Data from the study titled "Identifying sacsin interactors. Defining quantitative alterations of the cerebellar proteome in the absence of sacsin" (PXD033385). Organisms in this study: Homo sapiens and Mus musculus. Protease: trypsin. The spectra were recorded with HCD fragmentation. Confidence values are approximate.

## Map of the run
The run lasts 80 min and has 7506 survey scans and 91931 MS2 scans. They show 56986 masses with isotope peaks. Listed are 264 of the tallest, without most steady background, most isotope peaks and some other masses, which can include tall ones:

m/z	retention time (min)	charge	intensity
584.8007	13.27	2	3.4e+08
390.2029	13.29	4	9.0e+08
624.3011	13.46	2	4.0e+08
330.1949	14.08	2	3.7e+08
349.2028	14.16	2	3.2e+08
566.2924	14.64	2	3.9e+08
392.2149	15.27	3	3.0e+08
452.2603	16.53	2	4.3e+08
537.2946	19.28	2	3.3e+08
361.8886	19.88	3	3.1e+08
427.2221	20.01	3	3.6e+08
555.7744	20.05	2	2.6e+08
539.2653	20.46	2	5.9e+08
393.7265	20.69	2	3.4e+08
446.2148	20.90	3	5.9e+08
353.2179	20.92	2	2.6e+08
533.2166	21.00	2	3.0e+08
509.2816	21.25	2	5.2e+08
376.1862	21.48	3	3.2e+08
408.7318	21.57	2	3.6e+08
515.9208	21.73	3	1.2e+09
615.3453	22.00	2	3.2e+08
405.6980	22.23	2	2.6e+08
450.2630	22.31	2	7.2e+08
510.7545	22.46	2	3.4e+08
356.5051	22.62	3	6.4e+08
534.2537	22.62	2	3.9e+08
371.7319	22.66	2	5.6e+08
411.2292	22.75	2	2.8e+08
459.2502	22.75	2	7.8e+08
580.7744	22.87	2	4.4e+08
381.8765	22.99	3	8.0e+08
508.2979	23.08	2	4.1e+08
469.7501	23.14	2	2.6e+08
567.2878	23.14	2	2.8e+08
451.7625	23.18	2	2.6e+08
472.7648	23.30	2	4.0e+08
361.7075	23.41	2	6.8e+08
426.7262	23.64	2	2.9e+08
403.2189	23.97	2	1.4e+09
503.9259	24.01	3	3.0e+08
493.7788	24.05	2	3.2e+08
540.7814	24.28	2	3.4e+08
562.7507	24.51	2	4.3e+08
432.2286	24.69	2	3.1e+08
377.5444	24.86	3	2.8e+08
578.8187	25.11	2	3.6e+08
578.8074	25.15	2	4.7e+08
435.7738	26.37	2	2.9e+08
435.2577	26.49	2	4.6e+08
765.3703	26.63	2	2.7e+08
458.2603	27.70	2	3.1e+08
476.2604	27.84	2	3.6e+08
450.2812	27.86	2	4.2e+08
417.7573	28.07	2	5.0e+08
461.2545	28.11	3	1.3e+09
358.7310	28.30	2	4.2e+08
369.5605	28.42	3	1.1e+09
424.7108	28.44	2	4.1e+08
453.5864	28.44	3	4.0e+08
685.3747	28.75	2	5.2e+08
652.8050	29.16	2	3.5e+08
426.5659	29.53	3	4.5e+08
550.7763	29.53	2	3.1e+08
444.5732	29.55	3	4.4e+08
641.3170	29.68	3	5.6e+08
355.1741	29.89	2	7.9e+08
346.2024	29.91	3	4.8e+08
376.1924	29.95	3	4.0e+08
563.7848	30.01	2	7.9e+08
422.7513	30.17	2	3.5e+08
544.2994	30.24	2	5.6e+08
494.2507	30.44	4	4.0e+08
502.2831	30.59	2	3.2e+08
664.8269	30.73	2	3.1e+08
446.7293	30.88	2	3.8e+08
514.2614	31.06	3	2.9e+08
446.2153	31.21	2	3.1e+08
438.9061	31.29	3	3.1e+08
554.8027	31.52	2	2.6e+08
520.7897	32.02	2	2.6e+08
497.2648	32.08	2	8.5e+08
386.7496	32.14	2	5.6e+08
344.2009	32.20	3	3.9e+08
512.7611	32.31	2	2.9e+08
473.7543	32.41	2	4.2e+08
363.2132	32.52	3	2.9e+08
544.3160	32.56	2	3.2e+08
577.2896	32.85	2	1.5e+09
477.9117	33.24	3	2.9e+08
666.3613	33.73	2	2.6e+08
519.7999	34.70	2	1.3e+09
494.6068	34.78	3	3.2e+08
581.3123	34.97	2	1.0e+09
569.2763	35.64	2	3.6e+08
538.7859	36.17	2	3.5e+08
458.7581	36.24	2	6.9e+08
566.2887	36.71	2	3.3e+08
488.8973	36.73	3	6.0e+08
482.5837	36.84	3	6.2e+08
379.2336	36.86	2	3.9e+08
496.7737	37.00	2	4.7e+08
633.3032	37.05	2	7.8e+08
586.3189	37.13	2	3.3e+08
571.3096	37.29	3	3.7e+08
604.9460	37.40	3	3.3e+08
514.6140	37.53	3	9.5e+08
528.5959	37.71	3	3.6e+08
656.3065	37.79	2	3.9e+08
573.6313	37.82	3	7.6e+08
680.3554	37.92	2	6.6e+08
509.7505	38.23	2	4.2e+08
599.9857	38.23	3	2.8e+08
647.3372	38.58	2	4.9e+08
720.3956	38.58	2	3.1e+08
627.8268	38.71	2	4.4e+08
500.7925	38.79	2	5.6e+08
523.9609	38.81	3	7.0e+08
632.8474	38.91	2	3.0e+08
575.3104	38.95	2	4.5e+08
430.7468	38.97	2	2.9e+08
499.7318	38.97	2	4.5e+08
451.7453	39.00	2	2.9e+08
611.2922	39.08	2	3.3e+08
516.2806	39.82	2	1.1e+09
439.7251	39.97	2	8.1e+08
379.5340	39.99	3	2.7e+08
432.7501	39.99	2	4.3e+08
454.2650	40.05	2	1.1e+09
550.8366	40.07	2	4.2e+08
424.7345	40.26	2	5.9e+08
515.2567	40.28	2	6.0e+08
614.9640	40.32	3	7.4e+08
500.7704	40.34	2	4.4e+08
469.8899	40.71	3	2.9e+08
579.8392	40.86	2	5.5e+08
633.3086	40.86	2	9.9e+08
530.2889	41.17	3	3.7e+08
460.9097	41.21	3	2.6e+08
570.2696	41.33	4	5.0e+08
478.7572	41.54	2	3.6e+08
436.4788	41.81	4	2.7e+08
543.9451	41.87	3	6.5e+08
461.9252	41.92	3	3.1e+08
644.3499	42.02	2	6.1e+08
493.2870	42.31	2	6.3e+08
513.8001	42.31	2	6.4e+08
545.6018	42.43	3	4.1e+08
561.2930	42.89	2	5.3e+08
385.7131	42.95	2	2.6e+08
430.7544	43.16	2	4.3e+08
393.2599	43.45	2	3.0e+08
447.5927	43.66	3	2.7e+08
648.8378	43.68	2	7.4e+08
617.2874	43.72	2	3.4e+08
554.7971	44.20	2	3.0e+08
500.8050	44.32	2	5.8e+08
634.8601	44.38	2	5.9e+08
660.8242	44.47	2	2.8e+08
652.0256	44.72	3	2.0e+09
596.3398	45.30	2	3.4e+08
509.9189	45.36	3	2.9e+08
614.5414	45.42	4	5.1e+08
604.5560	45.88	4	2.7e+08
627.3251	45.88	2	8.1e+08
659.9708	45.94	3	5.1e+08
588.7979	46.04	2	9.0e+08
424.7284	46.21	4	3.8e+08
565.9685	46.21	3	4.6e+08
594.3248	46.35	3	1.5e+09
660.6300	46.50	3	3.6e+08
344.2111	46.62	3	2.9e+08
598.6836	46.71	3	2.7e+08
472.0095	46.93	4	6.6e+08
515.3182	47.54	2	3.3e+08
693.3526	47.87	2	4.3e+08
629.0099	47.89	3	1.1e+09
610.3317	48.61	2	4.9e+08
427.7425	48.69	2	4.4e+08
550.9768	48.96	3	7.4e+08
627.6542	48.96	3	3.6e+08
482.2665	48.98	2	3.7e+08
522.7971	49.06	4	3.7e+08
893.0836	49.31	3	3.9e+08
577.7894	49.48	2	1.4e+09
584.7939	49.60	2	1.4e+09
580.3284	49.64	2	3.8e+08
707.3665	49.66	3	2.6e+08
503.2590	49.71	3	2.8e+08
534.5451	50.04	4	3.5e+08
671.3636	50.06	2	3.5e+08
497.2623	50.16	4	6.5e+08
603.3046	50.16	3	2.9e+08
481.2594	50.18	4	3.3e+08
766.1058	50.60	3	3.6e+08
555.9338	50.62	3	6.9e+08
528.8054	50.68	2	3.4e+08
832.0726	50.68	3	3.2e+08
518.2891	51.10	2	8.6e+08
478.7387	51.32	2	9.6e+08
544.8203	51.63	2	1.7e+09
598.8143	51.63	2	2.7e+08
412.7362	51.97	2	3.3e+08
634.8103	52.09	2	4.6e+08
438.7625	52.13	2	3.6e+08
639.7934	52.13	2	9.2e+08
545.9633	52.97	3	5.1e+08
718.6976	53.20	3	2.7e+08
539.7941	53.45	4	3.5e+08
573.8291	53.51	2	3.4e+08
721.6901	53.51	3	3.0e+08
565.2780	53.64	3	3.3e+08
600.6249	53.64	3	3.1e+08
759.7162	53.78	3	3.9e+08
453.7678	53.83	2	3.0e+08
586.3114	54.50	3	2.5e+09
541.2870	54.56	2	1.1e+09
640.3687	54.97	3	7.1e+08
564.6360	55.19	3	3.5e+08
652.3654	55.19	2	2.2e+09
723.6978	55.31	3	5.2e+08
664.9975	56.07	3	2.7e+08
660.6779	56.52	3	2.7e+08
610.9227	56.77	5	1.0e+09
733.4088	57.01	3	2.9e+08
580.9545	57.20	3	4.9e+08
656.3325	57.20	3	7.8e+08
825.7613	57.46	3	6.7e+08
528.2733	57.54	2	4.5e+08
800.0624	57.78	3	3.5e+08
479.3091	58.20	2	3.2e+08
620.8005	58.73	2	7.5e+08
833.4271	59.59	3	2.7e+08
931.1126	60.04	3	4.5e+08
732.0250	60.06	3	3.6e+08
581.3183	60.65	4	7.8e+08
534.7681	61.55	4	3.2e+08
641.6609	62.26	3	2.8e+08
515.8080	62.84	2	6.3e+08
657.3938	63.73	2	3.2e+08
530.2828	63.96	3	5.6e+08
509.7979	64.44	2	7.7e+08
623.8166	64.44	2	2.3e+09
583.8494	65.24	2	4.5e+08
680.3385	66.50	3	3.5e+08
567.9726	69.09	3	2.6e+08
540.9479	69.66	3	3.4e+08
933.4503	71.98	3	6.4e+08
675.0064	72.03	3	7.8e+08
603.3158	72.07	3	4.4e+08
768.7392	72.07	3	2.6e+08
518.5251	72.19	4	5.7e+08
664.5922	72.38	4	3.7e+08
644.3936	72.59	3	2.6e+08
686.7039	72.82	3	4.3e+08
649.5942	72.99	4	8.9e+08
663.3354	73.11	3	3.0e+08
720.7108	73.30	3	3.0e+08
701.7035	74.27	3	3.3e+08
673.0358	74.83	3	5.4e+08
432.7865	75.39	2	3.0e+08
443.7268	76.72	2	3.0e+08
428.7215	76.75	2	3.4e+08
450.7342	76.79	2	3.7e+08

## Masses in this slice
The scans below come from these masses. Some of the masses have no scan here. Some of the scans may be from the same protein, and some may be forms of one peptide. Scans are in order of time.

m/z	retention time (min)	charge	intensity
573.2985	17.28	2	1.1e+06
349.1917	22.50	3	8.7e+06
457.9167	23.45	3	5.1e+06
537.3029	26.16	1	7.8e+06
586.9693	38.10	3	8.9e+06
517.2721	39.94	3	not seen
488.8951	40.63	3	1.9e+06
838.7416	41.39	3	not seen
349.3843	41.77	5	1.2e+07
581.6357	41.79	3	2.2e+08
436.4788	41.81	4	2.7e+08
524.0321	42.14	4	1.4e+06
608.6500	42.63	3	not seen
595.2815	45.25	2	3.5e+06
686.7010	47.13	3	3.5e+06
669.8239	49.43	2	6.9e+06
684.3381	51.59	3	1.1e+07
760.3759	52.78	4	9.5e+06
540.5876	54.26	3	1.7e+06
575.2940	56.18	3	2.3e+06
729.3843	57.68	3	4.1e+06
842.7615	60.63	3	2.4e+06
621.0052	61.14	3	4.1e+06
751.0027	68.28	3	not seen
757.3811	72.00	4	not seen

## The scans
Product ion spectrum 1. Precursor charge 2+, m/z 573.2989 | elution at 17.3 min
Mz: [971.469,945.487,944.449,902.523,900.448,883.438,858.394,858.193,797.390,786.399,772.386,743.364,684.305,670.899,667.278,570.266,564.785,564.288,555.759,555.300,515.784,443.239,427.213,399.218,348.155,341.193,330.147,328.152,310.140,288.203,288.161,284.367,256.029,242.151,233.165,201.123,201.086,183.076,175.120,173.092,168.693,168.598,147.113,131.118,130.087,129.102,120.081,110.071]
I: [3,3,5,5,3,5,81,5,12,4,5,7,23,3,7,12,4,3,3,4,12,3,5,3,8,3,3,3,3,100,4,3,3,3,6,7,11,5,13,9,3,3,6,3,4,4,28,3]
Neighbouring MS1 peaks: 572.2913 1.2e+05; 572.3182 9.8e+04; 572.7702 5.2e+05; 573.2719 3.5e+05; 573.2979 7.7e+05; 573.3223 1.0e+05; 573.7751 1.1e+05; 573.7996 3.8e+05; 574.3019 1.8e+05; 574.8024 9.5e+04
Peak labels: none made
Sequence: no confident match
A peptide near this m/z would explain some peaks: EAFLNGGDGHK (2+, m/z 572.77): y1+ 147.11, b2+ 201.09, y3+ 341.19, b3+ 348.16, y6+ 570.27, y7+ 684.31, y8+ 797.39

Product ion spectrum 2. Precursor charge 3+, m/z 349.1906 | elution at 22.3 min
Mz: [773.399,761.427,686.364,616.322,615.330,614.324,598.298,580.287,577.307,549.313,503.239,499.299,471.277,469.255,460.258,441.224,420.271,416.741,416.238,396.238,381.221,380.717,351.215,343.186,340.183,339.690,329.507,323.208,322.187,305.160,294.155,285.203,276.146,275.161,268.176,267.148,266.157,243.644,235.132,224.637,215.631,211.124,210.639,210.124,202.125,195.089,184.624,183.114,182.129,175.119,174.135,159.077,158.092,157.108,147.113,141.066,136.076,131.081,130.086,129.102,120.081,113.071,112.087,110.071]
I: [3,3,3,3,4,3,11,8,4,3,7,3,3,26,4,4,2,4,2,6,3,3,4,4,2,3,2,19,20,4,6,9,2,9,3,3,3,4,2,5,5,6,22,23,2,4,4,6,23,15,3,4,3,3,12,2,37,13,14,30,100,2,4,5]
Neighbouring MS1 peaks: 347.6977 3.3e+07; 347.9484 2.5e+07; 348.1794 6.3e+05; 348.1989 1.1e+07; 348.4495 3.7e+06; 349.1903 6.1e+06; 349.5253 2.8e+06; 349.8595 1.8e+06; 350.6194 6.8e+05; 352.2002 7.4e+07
Peak labels:
  120.08 imm. F
  136.08 imm. Y
  469.26 y3+
  322.19 y2+
  175.12 y1+
  598.30 y4+
  285.20 b2+
  580.29 y4-H2O+
  215.63 b3-H2O++
  224.64 b3++
  577.31 b4+
  343.19 p-H2O+++
  305.16 y2-NH3+
  112.09 imm. R-NH3
  157.11 y1-H2O+
  158.09 y1-NH3+
  268.18 b2-NH3+
  549.31 a4+
  420.27 a3+
  235.13 y3++
Sequence: RKYEFFR [secure, 99%]
From: E3 ubiquitin-protein ligase NEDD4 (Nedd4, P46935)

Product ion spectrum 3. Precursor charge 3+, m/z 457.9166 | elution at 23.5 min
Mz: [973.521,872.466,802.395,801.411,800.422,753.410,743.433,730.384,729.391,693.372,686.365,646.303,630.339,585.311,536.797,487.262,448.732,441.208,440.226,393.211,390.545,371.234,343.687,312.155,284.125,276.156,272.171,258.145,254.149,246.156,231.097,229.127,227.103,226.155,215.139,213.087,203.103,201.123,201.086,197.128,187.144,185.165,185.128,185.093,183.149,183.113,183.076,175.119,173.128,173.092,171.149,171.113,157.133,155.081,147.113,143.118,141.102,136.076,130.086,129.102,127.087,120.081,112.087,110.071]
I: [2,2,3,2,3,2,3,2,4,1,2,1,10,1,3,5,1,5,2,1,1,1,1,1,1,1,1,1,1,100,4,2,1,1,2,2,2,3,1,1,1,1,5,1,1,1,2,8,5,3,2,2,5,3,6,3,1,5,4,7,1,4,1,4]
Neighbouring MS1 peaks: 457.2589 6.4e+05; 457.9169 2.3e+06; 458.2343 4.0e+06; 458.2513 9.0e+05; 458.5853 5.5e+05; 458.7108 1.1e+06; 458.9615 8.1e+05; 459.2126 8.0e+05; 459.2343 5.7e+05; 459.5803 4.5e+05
Peak labels:
  630.34 y5+
  129.10 y1-H2O+
  147.11 y1+
  487.26 y8++
  130.09 y1-NH3+
  743.43 y6+
  536.80 y9++
  173.09 a2+
  973.52 y8+
  183.08 b2-H2O+
  872.47 y7+
  203.10 y3++
  276.16 y2+
  201.09 b2+
  258.15 y2-H2O+
Sequence: EAVVTEIPKEEK [secure, 99%]
From: 60 kDa heat shock protein, mitochondrial (Hspd1, P63038)

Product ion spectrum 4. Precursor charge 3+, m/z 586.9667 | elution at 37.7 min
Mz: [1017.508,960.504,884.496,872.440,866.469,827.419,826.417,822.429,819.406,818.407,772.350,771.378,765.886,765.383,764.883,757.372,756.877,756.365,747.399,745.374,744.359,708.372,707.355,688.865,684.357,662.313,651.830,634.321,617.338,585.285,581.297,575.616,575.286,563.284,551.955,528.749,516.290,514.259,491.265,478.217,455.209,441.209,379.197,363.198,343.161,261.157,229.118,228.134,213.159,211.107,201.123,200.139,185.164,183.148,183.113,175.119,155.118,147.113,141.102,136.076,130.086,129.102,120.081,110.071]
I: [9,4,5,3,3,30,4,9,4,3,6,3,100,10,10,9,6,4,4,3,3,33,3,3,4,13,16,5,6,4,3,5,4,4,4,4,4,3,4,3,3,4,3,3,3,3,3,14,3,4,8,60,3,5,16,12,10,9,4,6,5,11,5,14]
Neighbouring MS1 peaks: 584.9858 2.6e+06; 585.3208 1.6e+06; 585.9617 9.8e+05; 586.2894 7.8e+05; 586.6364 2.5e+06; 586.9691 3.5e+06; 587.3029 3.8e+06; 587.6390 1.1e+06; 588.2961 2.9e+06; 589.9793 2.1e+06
Peak labels:
  110.07 imm. H
  129.10 y1-H2O+
  147.11 y1+
  772.35 b5+
  136.08 imm. Y
  130.09 y1-NH3+
  120.08 imm. F
  528.75 b7++
  684.36 b10++
  585.29 b8++
  491.27 y4+
  744.36 a5+
  455.21 b6++
  581.30 p-NH3+++
Sequence: YREWHHFLVVNMK [favoured, 80%]
From: Phosphatidylethanolamine-binding protein 1 (PEBP1, P30086, Homo sapiens) (or a close relative), if the peptide is right

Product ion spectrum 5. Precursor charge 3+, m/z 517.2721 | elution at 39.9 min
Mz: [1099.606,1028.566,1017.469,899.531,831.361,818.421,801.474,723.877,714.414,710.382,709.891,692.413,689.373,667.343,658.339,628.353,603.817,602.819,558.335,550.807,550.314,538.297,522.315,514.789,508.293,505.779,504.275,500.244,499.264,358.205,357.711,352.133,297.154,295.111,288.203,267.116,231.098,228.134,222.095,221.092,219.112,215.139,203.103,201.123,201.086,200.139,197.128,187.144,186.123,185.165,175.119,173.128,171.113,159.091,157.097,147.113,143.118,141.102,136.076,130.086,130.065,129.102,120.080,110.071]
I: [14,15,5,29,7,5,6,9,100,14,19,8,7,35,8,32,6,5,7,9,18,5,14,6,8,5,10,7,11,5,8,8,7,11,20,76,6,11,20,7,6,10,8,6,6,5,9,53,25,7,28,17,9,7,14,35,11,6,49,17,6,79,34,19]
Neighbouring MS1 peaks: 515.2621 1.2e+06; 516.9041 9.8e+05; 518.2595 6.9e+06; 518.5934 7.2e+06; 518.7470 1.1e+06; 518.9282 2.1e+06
Peak labels:
  714.41 y6+
  129.10 int. GV-CO
  267.12 a2+
  136.08 imm. Y
  628.35 y12++
  899.53 y8+
  175.12 y1+
  186.12 int. GK
  288.20 y2+
  709.89 y13++
  550.31 y10++
  173.13 int. LS-CO
  1028.57 y9+
  1099.61 y10+
  157.10 int. GV
  228.13 int. GVA
  295.11 b2+
  143.12 int. VA-CO
  504.28 y4+
  171.11 int. VA
  352.13 b3+
  357.71 y6++
  221.09 int. YG
  201.09 int. AE
  201.12 int. LS
  514.79 y9++
Sequence: MYGVAEGKPLSELR [secure, 99%]
From: Fructose-2,6-bisphosphatase TIGAR (Tigar, Q8BZA9)

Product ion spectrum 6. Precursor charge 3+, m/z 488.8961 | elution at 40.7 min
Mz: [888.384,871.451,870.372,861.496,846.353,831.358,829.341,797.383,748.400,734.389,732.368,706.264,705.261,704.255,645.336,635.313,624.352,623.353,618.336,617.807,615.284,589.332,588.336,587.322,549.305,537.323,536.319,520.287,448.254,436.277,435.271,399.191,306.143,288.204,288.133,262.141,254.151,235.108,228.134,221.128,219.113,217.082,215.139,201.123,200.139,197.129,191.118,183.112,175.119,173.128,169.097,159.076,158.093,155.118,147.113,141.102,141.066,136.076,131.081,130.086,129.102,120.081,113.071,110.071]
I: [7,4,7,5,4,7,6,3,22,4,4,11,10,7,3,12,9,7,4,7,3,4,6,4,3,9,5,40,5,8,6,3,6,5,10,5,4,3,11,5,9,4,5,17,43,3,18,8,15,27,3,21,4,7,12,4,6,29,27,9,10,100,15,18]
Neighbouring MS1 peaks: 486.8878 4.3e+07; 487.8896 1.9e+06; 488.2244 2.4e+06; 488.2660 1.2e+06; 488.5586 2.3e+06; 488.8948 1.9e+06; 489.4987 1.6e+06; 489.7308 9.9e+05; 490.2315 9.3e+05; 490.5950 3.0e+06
Peak labels:
  120.08 imm. F
  131.08 a2+
  159.08 b2+
  110.07 imm. H
  147.11 y1+
  288.13 b3-H2O+
  129.10 y1-H2O+
  130.09 y1-NH3+
  870.37 y7-H2O+
  888.38 y7+
  141.07 b2-H2O+
  306.14 b3+
  262.14 y2+
Sequence: GTFASLSELHC[+57.0215]DK [uncertain, 60%]
From: Hemoglobin subunit beta-1 (Hbb-b1, P02088) (or a close relative), if the peptide is right

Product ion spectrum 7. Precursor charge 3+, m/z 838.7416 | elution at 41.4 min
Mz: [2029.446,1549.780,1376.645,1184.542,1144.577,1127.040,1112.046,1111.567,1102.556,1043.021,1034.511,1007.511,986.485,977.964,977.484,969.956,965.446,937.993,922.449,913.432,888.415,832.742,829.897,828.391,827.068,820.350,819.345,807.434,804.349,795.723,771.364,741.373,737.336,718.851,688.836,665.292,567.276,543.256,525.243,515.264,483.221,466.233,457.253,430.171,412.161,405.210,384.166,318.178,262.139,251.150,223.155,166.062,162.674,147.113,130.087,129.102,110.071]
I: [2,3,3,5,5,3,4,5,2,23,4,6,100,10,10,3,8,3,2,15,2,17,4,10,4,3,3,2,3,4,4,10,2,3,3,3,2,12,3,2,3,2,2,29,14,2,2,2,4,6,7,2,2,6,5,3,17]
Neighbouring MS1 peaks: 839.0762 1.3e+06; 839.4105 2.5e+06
Peak labels:
  986.49 y18++
  430.17 b3+
  1043.02 y19++
  110.07 imm. H
  832.74 p-H2O+++
  412.16 b3-H2O+
  543.26 b4+
  828.39 y8+
  741.37 y20+++
  977.48 y18-H2O++
  977.96 y18-NH3++
  965.45 y9+
  223.16 int. HL-CO
  251.15 int. HL
  147.11 y1+
  1111.57 y20++
  130.09 y1-NH3+
  1184.54 b21++
  771.36 y7+
  262.14 y2+
  795.72 y21+++
  1034.51 y19-NH3++
  129.10 y1-H2O+
  525.24 b4-H2O+
  1127.04 b20++
  1549.78 b13+
  1376.65 y13+
  718.85 b12++
  688.84 y13++
  483.22 y9++
  888.42 y16++
  1102.56 y20-H2O++
  466.23 y4+
  515.26 a4+
  567.28 y5+
Sequence: EYHLPVNREPNSLHGGFTGFDK [secure, 99%]
From: Galactose mutarotase (Galm, Q8K157)

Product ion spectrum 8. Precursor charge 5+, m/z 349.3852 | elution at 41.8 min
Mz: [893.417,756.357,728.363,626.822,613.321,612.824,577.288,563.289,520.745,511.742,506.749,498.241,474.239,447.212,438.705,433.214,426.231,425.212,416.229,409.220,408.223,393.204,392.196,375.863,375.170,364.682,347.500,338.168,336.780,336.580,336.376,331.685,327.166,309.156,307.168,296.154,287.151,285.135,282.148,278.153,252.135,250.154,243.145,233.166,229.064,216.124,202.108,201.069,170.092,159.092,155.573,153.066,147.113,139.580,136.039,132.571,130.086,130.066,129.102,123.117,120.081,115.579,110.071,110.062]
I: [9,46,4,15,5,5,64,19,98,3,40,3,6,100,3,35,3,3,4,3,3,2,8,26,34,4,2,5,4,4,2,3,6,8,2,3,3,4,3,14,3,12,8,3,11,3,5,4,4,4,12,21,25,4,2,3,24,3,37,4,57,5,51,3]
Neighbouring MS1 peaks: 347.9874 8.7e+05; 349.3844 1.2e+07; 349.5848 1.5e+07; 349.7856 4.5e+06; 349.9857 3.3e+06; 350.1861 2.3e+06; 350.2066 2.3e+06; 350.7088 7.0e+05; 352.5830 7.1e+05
Peak labels:
  447.21 b6++
  520.75 b7++
  577.29 b8++
  120.08 imm. F
  110.07 imm. H
  756.36 b5+
  129.10 y1-H2O+
  433.21 b3+
  375.17 y3-NH3+
  147.11 y1+
  130.09 y1-NH3+
  626.82 b9++
  278.15 y2+
  893.42 b6+
  392.20 y3+
  474.24 y4-NH3+
  728.36 a5+
  285.14 int. HF
  159.09 imm. W
  139.58 y2++
  511.74 b7-H2O++
  287.15 b2-NH3+
  347.50 b7+++
Sequence: FREWHHFLVVNMK [secure, 99%]
From: Phosphatidylethanolamine-binding protein 1 (Pebp1, P70296)

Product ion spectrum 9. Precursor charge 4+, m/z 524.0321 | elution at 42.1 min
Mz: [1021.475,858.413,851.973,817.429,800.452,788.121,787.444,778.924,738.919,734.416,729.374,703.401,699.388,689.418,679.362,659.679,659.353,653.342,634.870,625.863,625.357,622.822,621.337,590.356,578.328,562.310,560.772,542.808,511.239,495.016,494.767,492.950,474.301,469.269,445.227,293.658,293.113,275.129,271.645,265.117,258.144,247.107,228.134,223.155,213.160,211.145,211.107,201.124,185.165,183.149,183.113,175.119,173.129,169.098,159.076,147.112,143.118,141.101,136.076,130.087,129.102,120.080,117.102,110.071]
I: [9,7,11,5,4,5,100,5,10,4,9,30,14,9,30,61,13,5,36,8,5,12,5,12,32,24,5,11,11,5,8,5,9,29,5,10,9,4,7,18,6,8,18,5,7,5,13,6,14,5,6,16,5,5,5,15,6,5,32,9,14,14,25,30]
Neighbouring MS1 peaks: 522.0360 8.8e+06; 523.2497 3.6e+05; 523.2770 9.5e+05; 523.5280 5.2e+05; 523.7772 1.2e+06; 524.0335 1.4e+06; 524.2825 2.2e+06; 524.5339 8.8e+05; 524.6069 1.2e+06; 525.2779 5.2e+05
Peak labels:
  787.44 y14++
  634.87 y11++
  136.08 imm. Y
  578.33 y10++
  703.40 y12++
  110.07 imm. H
  469.27 y12+++
  265.12 int. YE-CO
  228.13 b2+
  175.12 y1+
  185.17 int. VL-CO
  211.11 b2-NH3+
  851.97 y15++
  542.81 y9++
  738.92 y13++
  474.30 y4+
  293.11 int. YE
  625.86 y11-H2O++
  213.16 int. VL
  169.10 int. PA
  492.95 y13+++
  183.15 int. PL-CO
  141.10 int. PA-CO
  211.15 int. PL
  778.92 y14-NH3++
Sequence: VQYEPAHLAPLREDSVLR [secure, 99%]
From: Zinc finger and BTB domain-containing protein 18 (Zbtb18, Q9WUK6)

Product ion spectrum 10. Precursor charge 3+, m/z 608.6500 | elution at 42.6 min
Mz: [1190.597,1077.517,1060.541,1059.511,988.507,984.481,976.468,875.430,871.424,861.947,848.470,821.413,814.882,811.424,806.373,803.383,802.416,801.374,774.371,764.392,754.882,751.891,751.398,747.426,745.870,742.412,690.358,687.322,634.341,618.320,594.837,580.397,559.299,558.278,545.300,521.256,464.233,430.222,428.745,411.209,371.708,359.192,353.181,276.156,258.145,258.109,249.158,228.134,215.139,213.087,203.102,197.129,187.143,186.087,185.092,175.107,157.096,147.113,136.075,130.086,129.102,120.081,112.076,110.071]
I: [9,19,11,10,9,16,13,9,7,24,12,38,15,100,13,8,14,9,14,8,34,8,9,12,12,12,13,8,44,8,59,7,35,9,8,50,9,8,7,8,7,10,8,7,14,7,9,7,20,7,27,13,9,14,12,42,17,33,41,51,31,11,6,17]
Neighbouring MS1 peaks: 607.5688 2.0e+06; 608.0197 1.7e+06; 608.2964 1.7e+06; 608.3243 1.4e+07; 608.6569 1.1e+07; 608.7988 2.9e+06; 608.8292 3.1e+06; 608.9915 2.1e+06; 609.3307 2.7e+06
Peak labels:
  811.42 y14++
  130.09 y1-NH3+
  521.26 y5+
  634.34 y6+
  175.11 a2+
  136.08 imm. Y
  754.88 y13++
  147.11 y1+
  129.10 y1-H2O+
  203.10 b2+
  861.95 y15++
  215.14 int. TL
  1077.52 b9+
  258.15 y2-H2O+
  802.42 y14-H2O++
  690.36 y12++
  976.47 b8+
  197.13 int. TL-H2O
  185.09 b2-H2O+
  747.43 y7+
  848.47 y8+
  745.87 y13-H2O++
  1060.54 y10+
  359.19 y3-H2O+
  1059.51 b9-H2O+
  187.14 int. TL-CO
  1190.60 b10+
  464.23 y4+
  764.39 b6+
  276.16 y2+
  213.09 int. PD
Sequence: TTLERYPDTLLGSTEK [secure, 99%]
From: A-type voltage-gated potassium channel KCND3 (Kcnd3, Q9Z0V1)

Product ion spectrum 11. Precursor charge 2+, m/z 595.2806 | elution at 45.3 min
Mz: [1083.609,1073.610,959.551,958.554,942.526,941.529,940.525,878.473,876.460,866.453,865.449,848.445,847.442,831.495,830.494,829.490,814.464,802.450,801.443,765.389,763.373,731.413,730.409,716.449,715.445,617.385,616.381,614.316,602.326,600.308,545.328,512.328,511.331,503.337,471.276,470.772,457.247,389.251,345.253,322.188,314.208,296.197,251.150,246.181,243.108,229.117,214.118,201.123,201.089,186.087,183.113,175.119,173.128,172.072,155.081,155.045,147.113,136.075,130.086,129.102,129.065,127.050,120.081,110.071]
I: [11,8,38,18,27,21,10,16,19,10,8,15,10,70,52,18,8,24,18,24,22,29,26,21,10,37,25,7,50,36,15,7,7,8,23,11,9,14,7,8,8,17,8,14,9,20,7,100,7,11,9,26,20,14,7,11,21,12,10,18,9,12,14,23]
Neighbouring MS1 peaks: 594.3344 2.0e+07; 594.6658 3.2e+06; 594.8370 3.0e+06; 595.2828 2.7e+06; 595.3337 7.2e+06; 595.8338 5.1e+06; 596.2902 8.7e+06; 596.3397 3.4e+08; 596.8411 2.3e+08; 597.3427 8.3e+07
Peak labels: none made
Sequence: not identified

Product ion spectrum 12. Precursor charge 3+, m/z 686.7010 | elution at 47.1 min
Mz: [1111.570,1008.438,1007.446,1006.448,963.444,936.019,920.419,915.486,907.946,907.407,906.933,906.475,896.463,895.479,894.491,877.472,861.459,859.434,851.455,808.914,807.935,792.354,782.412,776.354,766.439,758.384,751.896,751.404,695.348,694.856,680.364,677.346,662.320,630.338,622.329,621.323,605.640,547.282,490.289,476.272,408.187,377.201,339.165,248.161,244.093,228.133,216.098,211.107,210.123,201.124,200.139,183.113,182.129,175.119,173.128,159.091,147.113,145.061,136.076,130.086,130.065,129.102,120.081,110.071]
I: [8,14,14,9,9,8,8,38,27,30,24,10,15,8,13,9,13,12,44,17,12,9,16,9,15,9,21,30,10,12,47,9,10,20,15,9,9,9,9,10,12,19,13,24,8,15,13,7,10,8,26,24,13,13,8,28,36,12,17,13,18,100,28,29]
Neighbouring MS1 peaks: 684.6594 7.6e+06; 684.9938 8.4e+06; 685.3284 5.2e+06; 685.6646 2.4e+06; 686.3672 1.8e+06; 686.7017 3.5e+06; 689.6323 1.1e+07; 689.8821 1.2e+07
Peak labels:
  129.10 y1-H2O+
  680.36 p-H2O+++
  851.46 y15++
  915.49 y16++
  147.11 y1+
  751.40 y13++
  200.14 a2+
  248.16 y2+
  630.34 y11++
  377.20 y3+
  782.41 b14-H2O++
  896.46 b16-H2O++
  228.13 b2+
  894.49 b8-NH3+
  130.09 y1-NH3+
  339.17 b3-NH3+
  807.94 y14++
  694.86 y12++
  476.27 y4+
  210.12 b2-H2O+
  906.48 y16-H2O++
  621.32 y11-H2O++
  211.11 b2-NH3+
Sequence: QVQSLLELREAQADVETK isolated at M+1 [secure, 99%]
From: 1-phosphatidylinositol 4,5-bisphosphate phosphodiesterase beta-3 (Plcb3, P51432)

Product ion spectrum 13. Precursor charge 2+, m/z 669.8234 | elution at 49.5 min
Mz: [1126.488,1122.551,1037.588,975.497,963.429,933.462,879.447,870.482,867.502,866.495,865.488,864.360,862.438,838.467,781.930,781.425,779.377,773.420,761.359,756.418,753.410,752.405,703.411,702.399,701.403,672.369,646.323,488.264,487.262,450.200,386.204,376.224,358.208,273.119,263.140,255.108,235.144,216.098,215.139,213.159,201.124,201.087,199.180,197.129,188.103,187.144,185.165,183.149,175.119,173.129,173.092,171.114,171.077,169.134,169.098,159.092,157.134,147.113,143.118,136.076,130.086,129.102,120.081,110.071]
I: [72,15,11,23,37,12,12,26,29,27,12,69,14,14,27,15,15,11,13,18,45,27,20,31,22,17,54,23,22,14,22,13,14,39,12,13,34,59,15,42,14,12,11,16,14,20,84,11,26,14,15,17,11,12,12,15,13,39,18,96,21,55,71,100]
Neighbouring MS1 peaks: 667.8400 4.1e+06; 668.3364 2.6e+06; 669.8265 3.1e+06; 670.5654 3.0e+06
Peak labels:
  136.08 imm. Y
  185.17 a2+
  1126.49 y10+
  864.36 y8+
  129.10 y1-H2O+
  646.32 y6+
  213.16 b2+
  147.11 y1+
  963.43 y9+
  130.09 y1-NH3+
  358.21 b3-H2O+
  450.20 y4+
  376.22 b3+
Sequence: LVYVCDPVMGDK [secure, 99%]
From: Pyridoxal kinase (Pdxk, Q8K183)

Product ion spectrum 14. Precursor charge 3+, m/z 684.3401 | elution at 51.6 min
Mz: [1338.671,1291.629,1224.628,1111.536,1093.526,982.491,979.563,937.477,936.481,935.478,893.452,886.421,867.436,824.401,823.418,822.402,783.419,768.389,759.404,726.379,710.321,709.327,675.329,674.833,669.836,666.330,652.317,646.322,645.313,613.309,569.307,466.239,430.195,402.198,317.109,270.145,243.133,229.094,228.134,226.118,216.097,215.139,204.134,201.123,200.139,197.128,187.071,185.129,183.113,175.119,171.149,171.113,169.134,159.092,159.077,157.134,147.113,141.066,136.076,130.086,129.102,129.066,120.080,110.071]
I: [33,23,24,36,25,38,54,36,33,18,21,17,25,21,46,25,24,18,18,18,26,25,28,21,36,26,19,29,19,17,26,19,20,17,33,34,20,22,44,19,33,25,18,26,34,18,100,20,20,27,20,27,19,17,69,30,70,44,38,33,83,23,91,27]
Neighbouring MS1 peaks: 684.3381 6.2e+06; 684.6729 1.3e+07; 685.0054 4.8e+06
Peak labels:
  187.07 b2+
  129.10 y1-H2O+
  147.11 y1+
  159.08 a2+
  982.49 y9+
  1111.54 y10+
  669.84 y12++
  1338.67 y12+
  130.09 y1-NH3+
  110.07 imm. H
  569.31 y5+
  1093.53 y10-H2O+
  1224.63 y11+
  726.38 y13++
  768.39 y7+
  204.13 y2+
Sequence: GEEGLNLNLEDVQAHDLGK [secure, 99%]
From: 60 kDa heat shock protein, mitochondrial (Hspd1, P63038)

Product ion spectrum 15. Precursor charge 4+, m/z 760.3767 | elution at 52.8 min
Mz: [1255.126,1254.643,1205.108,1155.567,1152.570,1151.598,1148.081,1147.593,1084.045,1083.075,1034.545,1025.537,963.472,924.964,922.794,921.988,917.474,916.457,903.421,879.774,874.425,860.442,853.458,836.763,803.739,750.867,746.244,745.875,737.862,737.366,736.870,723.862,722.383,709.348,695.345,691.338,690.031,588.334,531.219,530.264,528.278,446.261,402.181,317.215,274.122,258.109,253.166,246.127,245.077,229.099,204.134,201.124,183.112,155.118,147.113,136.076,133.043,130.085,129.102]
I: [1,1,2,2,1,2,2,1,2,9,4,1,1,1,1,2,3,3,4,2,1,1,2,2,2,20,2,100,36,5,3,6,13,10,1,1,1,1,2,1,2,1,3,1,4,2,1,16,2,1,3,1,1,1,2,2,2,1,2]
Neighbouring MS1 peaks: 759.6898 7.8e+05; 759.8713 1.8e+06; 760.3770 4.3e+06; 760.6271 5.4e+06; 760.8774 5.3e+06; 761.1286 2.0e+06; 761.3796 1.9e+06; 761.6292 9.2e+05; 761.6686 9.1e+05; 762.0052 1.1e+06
Peak labels:
  246.13 a2+
  722.38 y20+++
  1083.08 y20++
  274.12 b2+
  1034.55 y19++
  204.13 y2+
  402.18 b3+
  133.04 a1+
  921.99 y17++
  1205.11 y22++
  836.76 y23+++
  147.11 y1+
  853.46 y16++
  1151.60 y11+
  129.10 y1-H2O+
  803.74 y22+++
  136.08 imm. Y
  531.22 b4+
  879.77 y24+++
  1025.54 y19-H2O++
  446.26 y4+
  690.03 y19+++
  1254.64 y23++
  1147.59 y21++
  317.22 y3+
  130.09 y1-NH3+
Sequence: C[+57.0215]LQEVDEPPQHALRVDYAGVTVDELGK [secure, 99%]
From: Phosphatidylethanolamine-binding protein 1 (Pebp1, P70296)

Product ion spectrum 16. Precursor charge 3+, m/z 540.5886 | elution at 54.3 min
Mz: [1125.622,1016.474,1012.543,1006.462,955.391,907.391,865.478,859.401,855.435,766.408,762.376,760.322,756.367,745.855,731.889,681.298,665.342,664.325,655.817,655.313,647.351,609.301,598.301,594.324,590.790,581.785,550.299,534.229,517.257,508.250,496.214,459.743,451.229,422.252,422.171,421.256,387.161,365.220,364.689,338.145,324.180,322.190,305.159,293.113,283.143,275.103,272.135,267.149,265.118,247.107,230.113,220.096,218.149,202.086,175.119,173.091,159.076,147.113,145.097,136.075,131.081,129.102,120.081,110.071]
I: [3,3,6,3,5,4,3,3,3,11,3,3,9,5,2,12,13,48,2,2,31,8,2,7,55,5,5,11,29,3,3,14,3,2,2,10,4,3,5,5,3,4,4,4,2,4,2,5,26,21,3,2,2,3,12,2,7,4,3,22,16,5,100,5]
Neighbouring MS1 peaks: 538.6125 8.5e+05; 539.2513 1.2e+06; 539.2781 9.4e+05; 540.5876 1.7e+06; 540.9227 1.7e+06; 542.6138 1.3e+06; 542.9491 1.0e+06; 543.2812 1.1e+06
Peak labels:
  120.08 imm. F
  590.79 y9++
  664.33 y10++
  647.35 y5+
  517.26 y8++
  265.12 a2+
  136.08 imm. Y
  459.74 y7++
  175.12 y1+
  534.23 int. FDRD
  421.26 y3+
  955.39 b7-H2O+
  581.79 y9-H2O++
  745.86 y11++
  550.30 y4+
  322.19 y2+
  305.16 y2-NH3+
  293.11 b2+
  387.16 int. DRD
  275.10 b2-H2O+
  324.18 y5++
  762.38 y6+
  451.23 y7-NH3++
  508.25 y8-H2O++
  1016.47 y8-NH3+
  655.82 y10-NH3++
  272.14 int. DR
  655.31 y10-H2O++
  422.17 b3-H2O+
Sequence: EYFFDRDPEVFR [secure, 99%]
From: A-type voltage-gated potassium channel KCND3 (Kcnd3, Q9Z0V1)

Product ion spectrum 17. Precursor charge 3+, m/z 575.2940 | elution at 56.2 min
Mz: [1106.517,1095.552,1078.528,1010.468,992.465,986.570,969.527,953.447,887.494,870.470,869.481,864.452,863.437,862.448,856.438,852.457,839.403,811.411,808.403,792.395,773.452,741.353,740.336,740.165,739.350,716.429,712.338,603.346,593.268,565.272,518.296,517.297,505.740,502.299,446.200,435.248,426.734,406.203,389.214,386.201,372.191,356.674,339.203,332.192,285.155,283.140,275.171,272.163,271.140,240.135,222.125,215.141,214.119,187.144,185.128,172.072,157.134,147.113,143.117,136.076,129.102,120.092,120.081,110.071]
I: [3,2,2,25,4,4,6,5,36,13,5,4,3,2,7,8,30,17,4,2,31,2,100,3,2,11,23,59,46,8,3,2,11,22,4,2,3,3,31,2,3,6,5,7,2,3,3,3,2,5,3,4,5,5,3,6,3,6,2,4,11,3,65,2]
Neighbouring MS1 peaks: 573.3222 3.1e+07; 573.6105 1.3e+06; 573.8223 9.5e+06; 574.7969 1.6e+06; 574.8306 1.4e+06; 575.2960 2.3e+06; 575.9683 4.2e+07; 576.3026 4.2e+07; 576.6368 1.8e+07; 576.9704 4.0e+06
Peak labels: none made
Sequence: no peptide assigned

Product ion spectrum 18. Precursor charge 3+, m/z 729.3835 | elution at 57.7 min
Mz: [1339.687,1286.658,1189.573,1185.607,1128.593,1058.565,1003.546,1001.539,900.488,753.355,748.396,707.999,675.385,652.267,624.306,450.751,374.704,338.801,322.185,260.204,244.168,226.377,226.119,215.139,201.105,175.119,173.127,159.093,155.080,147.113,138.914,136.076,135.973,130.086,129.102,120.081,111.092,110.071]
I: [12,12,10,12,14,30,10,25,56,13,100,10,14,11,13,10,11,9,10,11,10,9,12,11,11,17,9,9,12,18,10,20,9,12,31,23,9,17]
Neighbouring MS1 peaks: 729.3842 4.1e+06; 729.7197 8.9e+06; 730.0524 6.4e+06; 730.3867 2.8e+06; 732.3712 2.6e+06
Peak labels:
  748.40 y6+
  900.49 b7+
  1058.57 y10+
  1001.54 y9+
  120.08 imm. F
  136.08 imm. Y
  175.12 y1+
  1128.59 b9+
  675.39 b5+
  155.08 int. GP
  1286.66 y12+
  1185.61 b10+
  1339.69 b12+
  226.12 y3++
  374.70 y6++
  450.75 b7++
  322.19 y2+
Sequence: LLREYPQPMGPGVPSLEFR [secure, 99%]
From: SH3 and multiple ankyrin repeat domains 2 (Shank2, D3Z5K8)

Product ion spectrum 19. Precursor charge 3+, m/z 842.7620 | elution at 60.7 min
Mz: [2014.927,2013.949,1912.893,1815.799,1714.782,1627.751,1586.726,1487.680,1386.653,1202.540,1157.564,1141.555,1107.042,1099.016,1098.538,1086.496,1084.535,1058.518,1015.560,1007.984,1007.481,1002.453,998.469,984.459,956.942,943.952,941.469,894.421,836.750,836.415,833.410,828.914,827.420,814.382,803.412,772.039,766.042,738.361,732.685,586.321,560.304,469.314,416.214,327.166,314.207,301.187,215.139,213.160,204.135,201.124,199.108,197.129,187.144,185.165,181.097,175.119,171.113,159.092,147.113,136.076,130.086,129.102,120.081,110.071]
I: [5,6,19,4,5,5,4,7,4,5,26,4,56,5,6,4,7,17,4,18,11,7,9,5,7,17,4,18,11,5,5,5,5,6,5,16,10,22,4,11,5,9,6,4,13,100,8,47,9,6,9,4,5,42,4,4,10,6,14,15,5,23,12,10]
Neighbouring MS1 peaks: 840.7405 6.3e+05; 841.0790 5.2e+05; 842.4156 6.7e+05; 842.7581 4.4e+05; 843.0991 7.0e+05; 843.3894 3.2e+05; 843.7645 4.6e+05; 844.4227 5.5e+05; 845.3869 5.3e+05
Peak labels:
  301.19 y3+
  1107.04 y20++
  213.16 b2+
  185.17 a2+
  1157.56 y21++
  129.10 y1-H2O+
  738.36 y20+++
  1007.98 y18++
  894.42 y16++
  943.95 y17++
  1058.52 y19++
  772.04 y21+++
  147.11 y1+
  314.21 b3+
  586.32 y6+
  836.75 p-H2O+++
  171.11 int. GL
  204.14 y2+
  199.11 int. TP
  215.14 int. LT
  1002.45 y9+
  416.21 y4+
  1098.54 y20-NH3++
  159.09 imm. W
  201.12 int. SI
  828.91 y15++
  130.09 y1-NH3+
  187.14 int. LT-CO
  984.46 y9-H2O+
  1386.65 y13+
  327.17 int. PTQ
  181.10 int. TP-H2O
  197.13 int. LT-H2O
Sequence: VLTPTQVMNRPSSIS[+27.9949]WDGLDPGK [probable, 85%]
From: Phosphatidylethanolamine-binding protein 1 (Pebp1, P70296)

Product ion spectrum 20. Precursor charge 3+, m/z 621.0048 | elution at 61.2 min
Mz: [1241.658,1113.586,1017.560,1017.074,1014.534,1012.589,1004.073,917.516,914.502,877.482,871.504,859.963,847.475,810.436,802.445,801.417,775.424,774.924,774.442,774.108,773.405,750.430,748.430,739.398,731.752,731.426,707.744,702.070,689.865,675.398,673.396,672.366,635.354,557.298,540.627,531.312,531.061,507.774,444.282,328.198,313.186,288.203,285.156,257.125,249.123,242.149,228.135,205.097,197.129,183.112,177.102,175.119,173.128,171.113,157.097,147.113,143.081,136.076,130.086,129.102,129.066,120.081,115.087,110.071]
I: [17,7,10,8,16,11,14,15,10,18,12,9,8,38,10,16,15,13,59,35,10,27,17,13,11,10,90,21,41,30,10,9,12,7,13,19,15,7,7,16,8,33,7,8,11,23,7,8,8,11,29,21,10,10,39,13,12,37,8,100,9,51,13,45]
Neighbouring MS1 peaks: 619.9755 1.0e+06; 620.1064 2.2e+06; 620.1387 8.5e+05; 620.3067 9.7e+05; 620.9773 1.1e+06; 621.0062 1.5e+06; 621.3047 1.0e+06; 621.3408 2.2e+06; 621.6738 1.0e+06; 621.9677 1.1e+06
Peak labels:
  120.08 imm. F
  110.07 imm. H
  689.87 y12++
  810.44 y15++
  242.15 b3+
  175.12 y1+
  877.48 y7+
  748.43 y6+
  1241.66 y11+
  801.42 y15-H2O++
  1014.53 y8+
  775.42 y14++ isotope
  774.92 y14++
  540.63 y15+++
  739.40 y13++
  115.09 a2+
  635.35 y5+
  143.08 b2+
  859.96 y16++
  313.19 b4+
  847.48 b10+
  228.14 int. GAV
  557.30 b12++
  1113.59 b12+
  507.77 y8++
Sequence: AAVAAVHGAVHELLEFAR [secure, 99%]
From: Breast cancer anti-estrogen resistance protein 1 (Bcar1, Q61140)

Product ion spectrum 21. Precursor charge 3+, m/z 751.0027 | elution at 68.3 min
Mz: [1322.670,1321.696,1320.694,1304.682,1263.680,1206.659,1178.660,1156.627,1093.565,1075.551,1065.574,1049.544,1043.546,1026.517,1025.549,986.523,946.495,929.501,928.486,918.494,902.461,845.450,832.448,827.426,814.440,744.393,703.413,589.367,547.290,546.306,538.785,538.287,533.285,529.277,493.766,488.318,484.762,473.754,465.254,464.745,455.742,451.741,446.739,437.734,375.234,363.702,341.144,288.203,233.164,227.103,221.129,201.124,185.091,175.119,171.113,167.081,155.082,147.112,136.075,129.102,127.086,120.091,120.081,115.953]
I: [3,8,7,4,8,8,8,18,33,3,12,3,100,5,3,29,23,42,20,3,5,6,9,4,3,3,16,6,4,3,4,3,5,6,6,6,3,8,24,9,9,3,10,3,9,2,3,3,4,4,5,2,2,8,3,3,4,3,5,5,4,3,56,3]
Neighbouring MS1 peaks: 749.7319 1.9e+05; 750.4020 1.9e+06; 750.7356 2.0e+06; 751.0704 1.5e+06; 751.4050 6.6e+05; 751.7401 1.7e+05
Peak labels:
  1043.55 y10+
  120.08 imm. F
  946.50 y9+
  928.49 y9-H2O+
  703.41 y6+
  464.75 y9-H2O++
  832.45 y7+
  473.75 y9++
  129.10 y1-H2O+
  1026.52 y10-NH3+
  1025.55 y10-H2O+
  147.11 y1+
  814.44 y7-H2O+
Sequence: AAGEEC[+57.0215]PM[+15.9949]FTPPGGETVEQVK isolated at M+1 [outside chance, 35%]
From: Fructose-2,6-bisphosphatase TIGAR (Tigar, Q8BZA9), if the peptide is right

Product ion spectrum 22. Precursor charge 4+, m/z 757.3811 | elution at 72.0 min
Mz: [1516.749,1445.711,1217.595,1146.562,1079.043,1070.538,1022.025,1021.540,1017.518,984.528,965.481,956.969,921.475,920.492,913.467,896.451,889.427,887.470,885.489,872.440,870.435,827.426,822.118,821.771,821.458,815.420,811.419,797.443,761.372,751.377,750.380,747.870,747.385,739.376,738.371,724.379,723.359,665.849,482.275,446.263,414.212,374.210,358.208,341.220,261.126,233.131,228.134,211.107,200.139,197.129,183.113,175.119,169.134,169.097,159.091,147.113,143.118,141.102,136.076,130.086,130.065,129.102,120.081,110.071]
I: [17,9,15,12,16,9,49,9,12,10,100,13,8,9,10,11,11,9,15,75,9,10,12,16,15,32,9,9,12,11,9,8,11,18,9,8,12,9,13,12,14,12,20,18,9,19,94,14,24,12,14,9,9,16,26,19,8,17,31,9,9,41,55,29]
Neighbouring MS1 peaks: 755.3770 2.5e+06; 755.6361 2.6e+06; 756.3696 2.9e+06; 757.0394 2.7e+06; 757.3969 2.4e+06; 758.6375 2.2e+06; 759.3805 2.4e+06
Peak labels: none made
Sequence: no peptide assigned

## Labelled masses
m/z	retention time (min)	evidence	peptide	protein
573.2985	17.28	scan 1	unknown	-
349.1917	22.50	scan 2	RKYEFFR	Nedd4
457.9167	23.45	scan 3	EAVVTEIPKEEK	Hspd1
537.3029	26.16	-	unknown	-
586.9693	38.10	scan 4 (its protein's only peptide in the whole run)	YREWHHFLVVNMK (uncertain)	PEBP1 (or a close relative), if the peptide is right (rests on one peptide)
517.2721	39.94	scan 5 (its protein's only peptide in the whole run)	MYGVAEGKPLSELR	Tigar (rests on one peptide)
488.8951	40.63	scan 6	GTFASLSELHC[+57.0215]DK (uncertain)	Hbb-b1 (or a close relative), if the peptide is right
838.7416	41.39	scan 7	EYHLPVNREPNSLHGGFTGFDK	Galm
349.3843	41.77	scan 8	FREWHHFLVVNMK	Pebp1
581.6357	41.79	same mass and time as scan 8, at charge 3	FREWHHFLVVNMK	Pebp1
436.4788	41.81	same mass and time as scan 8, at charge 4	FREWHHFLVVNMK	Pebp1
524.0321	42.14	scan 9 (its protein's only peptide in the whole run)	VQYEPAHLAPLREDSVLR	Zbtb18 (rests on one peptide)
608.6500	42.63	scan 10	TTLERYPDTLLGSTEK	Kcnd3
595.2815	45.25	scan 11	unknown	-
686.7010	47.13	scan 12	QVQSLLELREAQADVETK isolated at M+1	Plcb3
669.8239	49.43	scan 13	LVYVCDPVMGDK	Pdxk
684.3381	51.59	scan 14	GEEGLNLNLEDVQAHDLGK	Hspd1
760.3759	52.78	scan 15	C[+57.0215]LQEVDEPPQHALRVDYAGVTVDELGK	Pebp1
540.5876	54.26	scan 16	EYFFDRDPEVFR	Kcnd3
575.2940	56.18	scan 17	unknown	-
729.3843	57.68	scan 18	LLREYPQPMGPGVPSLEFR	Shank2
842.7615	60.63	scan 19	VLTPTQVMNRPSSIS[+27.9949]WDGLDPGK	Pebp1
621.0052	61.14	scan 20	AAVAAVHGAVHELLEFAR	Bcar1
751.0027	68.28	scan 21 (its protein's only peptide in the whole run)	AAGEEC[+57.0215]PM[+15.9949]FTPPGGETVEQVK isolated at M+1 (only a guess)	Tigar, if the peptide is right (rests on one peptide)
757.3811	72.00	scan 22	unknown	-

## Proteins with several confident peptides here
- Scans 3 and 14: 2 peptides of 60 kDa heat shock protein, mitochondrial (Hspd1, P63038). These scans cover residues 326-344 and 543-554 of its 573 residues.
- Scans 8, 15 and 19: 3 peptides of Phosphatidylethanolamine-binding protein 1 (Pebp1, P70296). These scans cover residues 13-62 and 81-93 of its 187 residues.
- Scans 10 and 16: 2 peptides of A-type voltage-gated potassium channel KCND3 (Kcnd3, Q9Z0V1). These scans cover residues 56-71 and 81-92 of its 655 residues.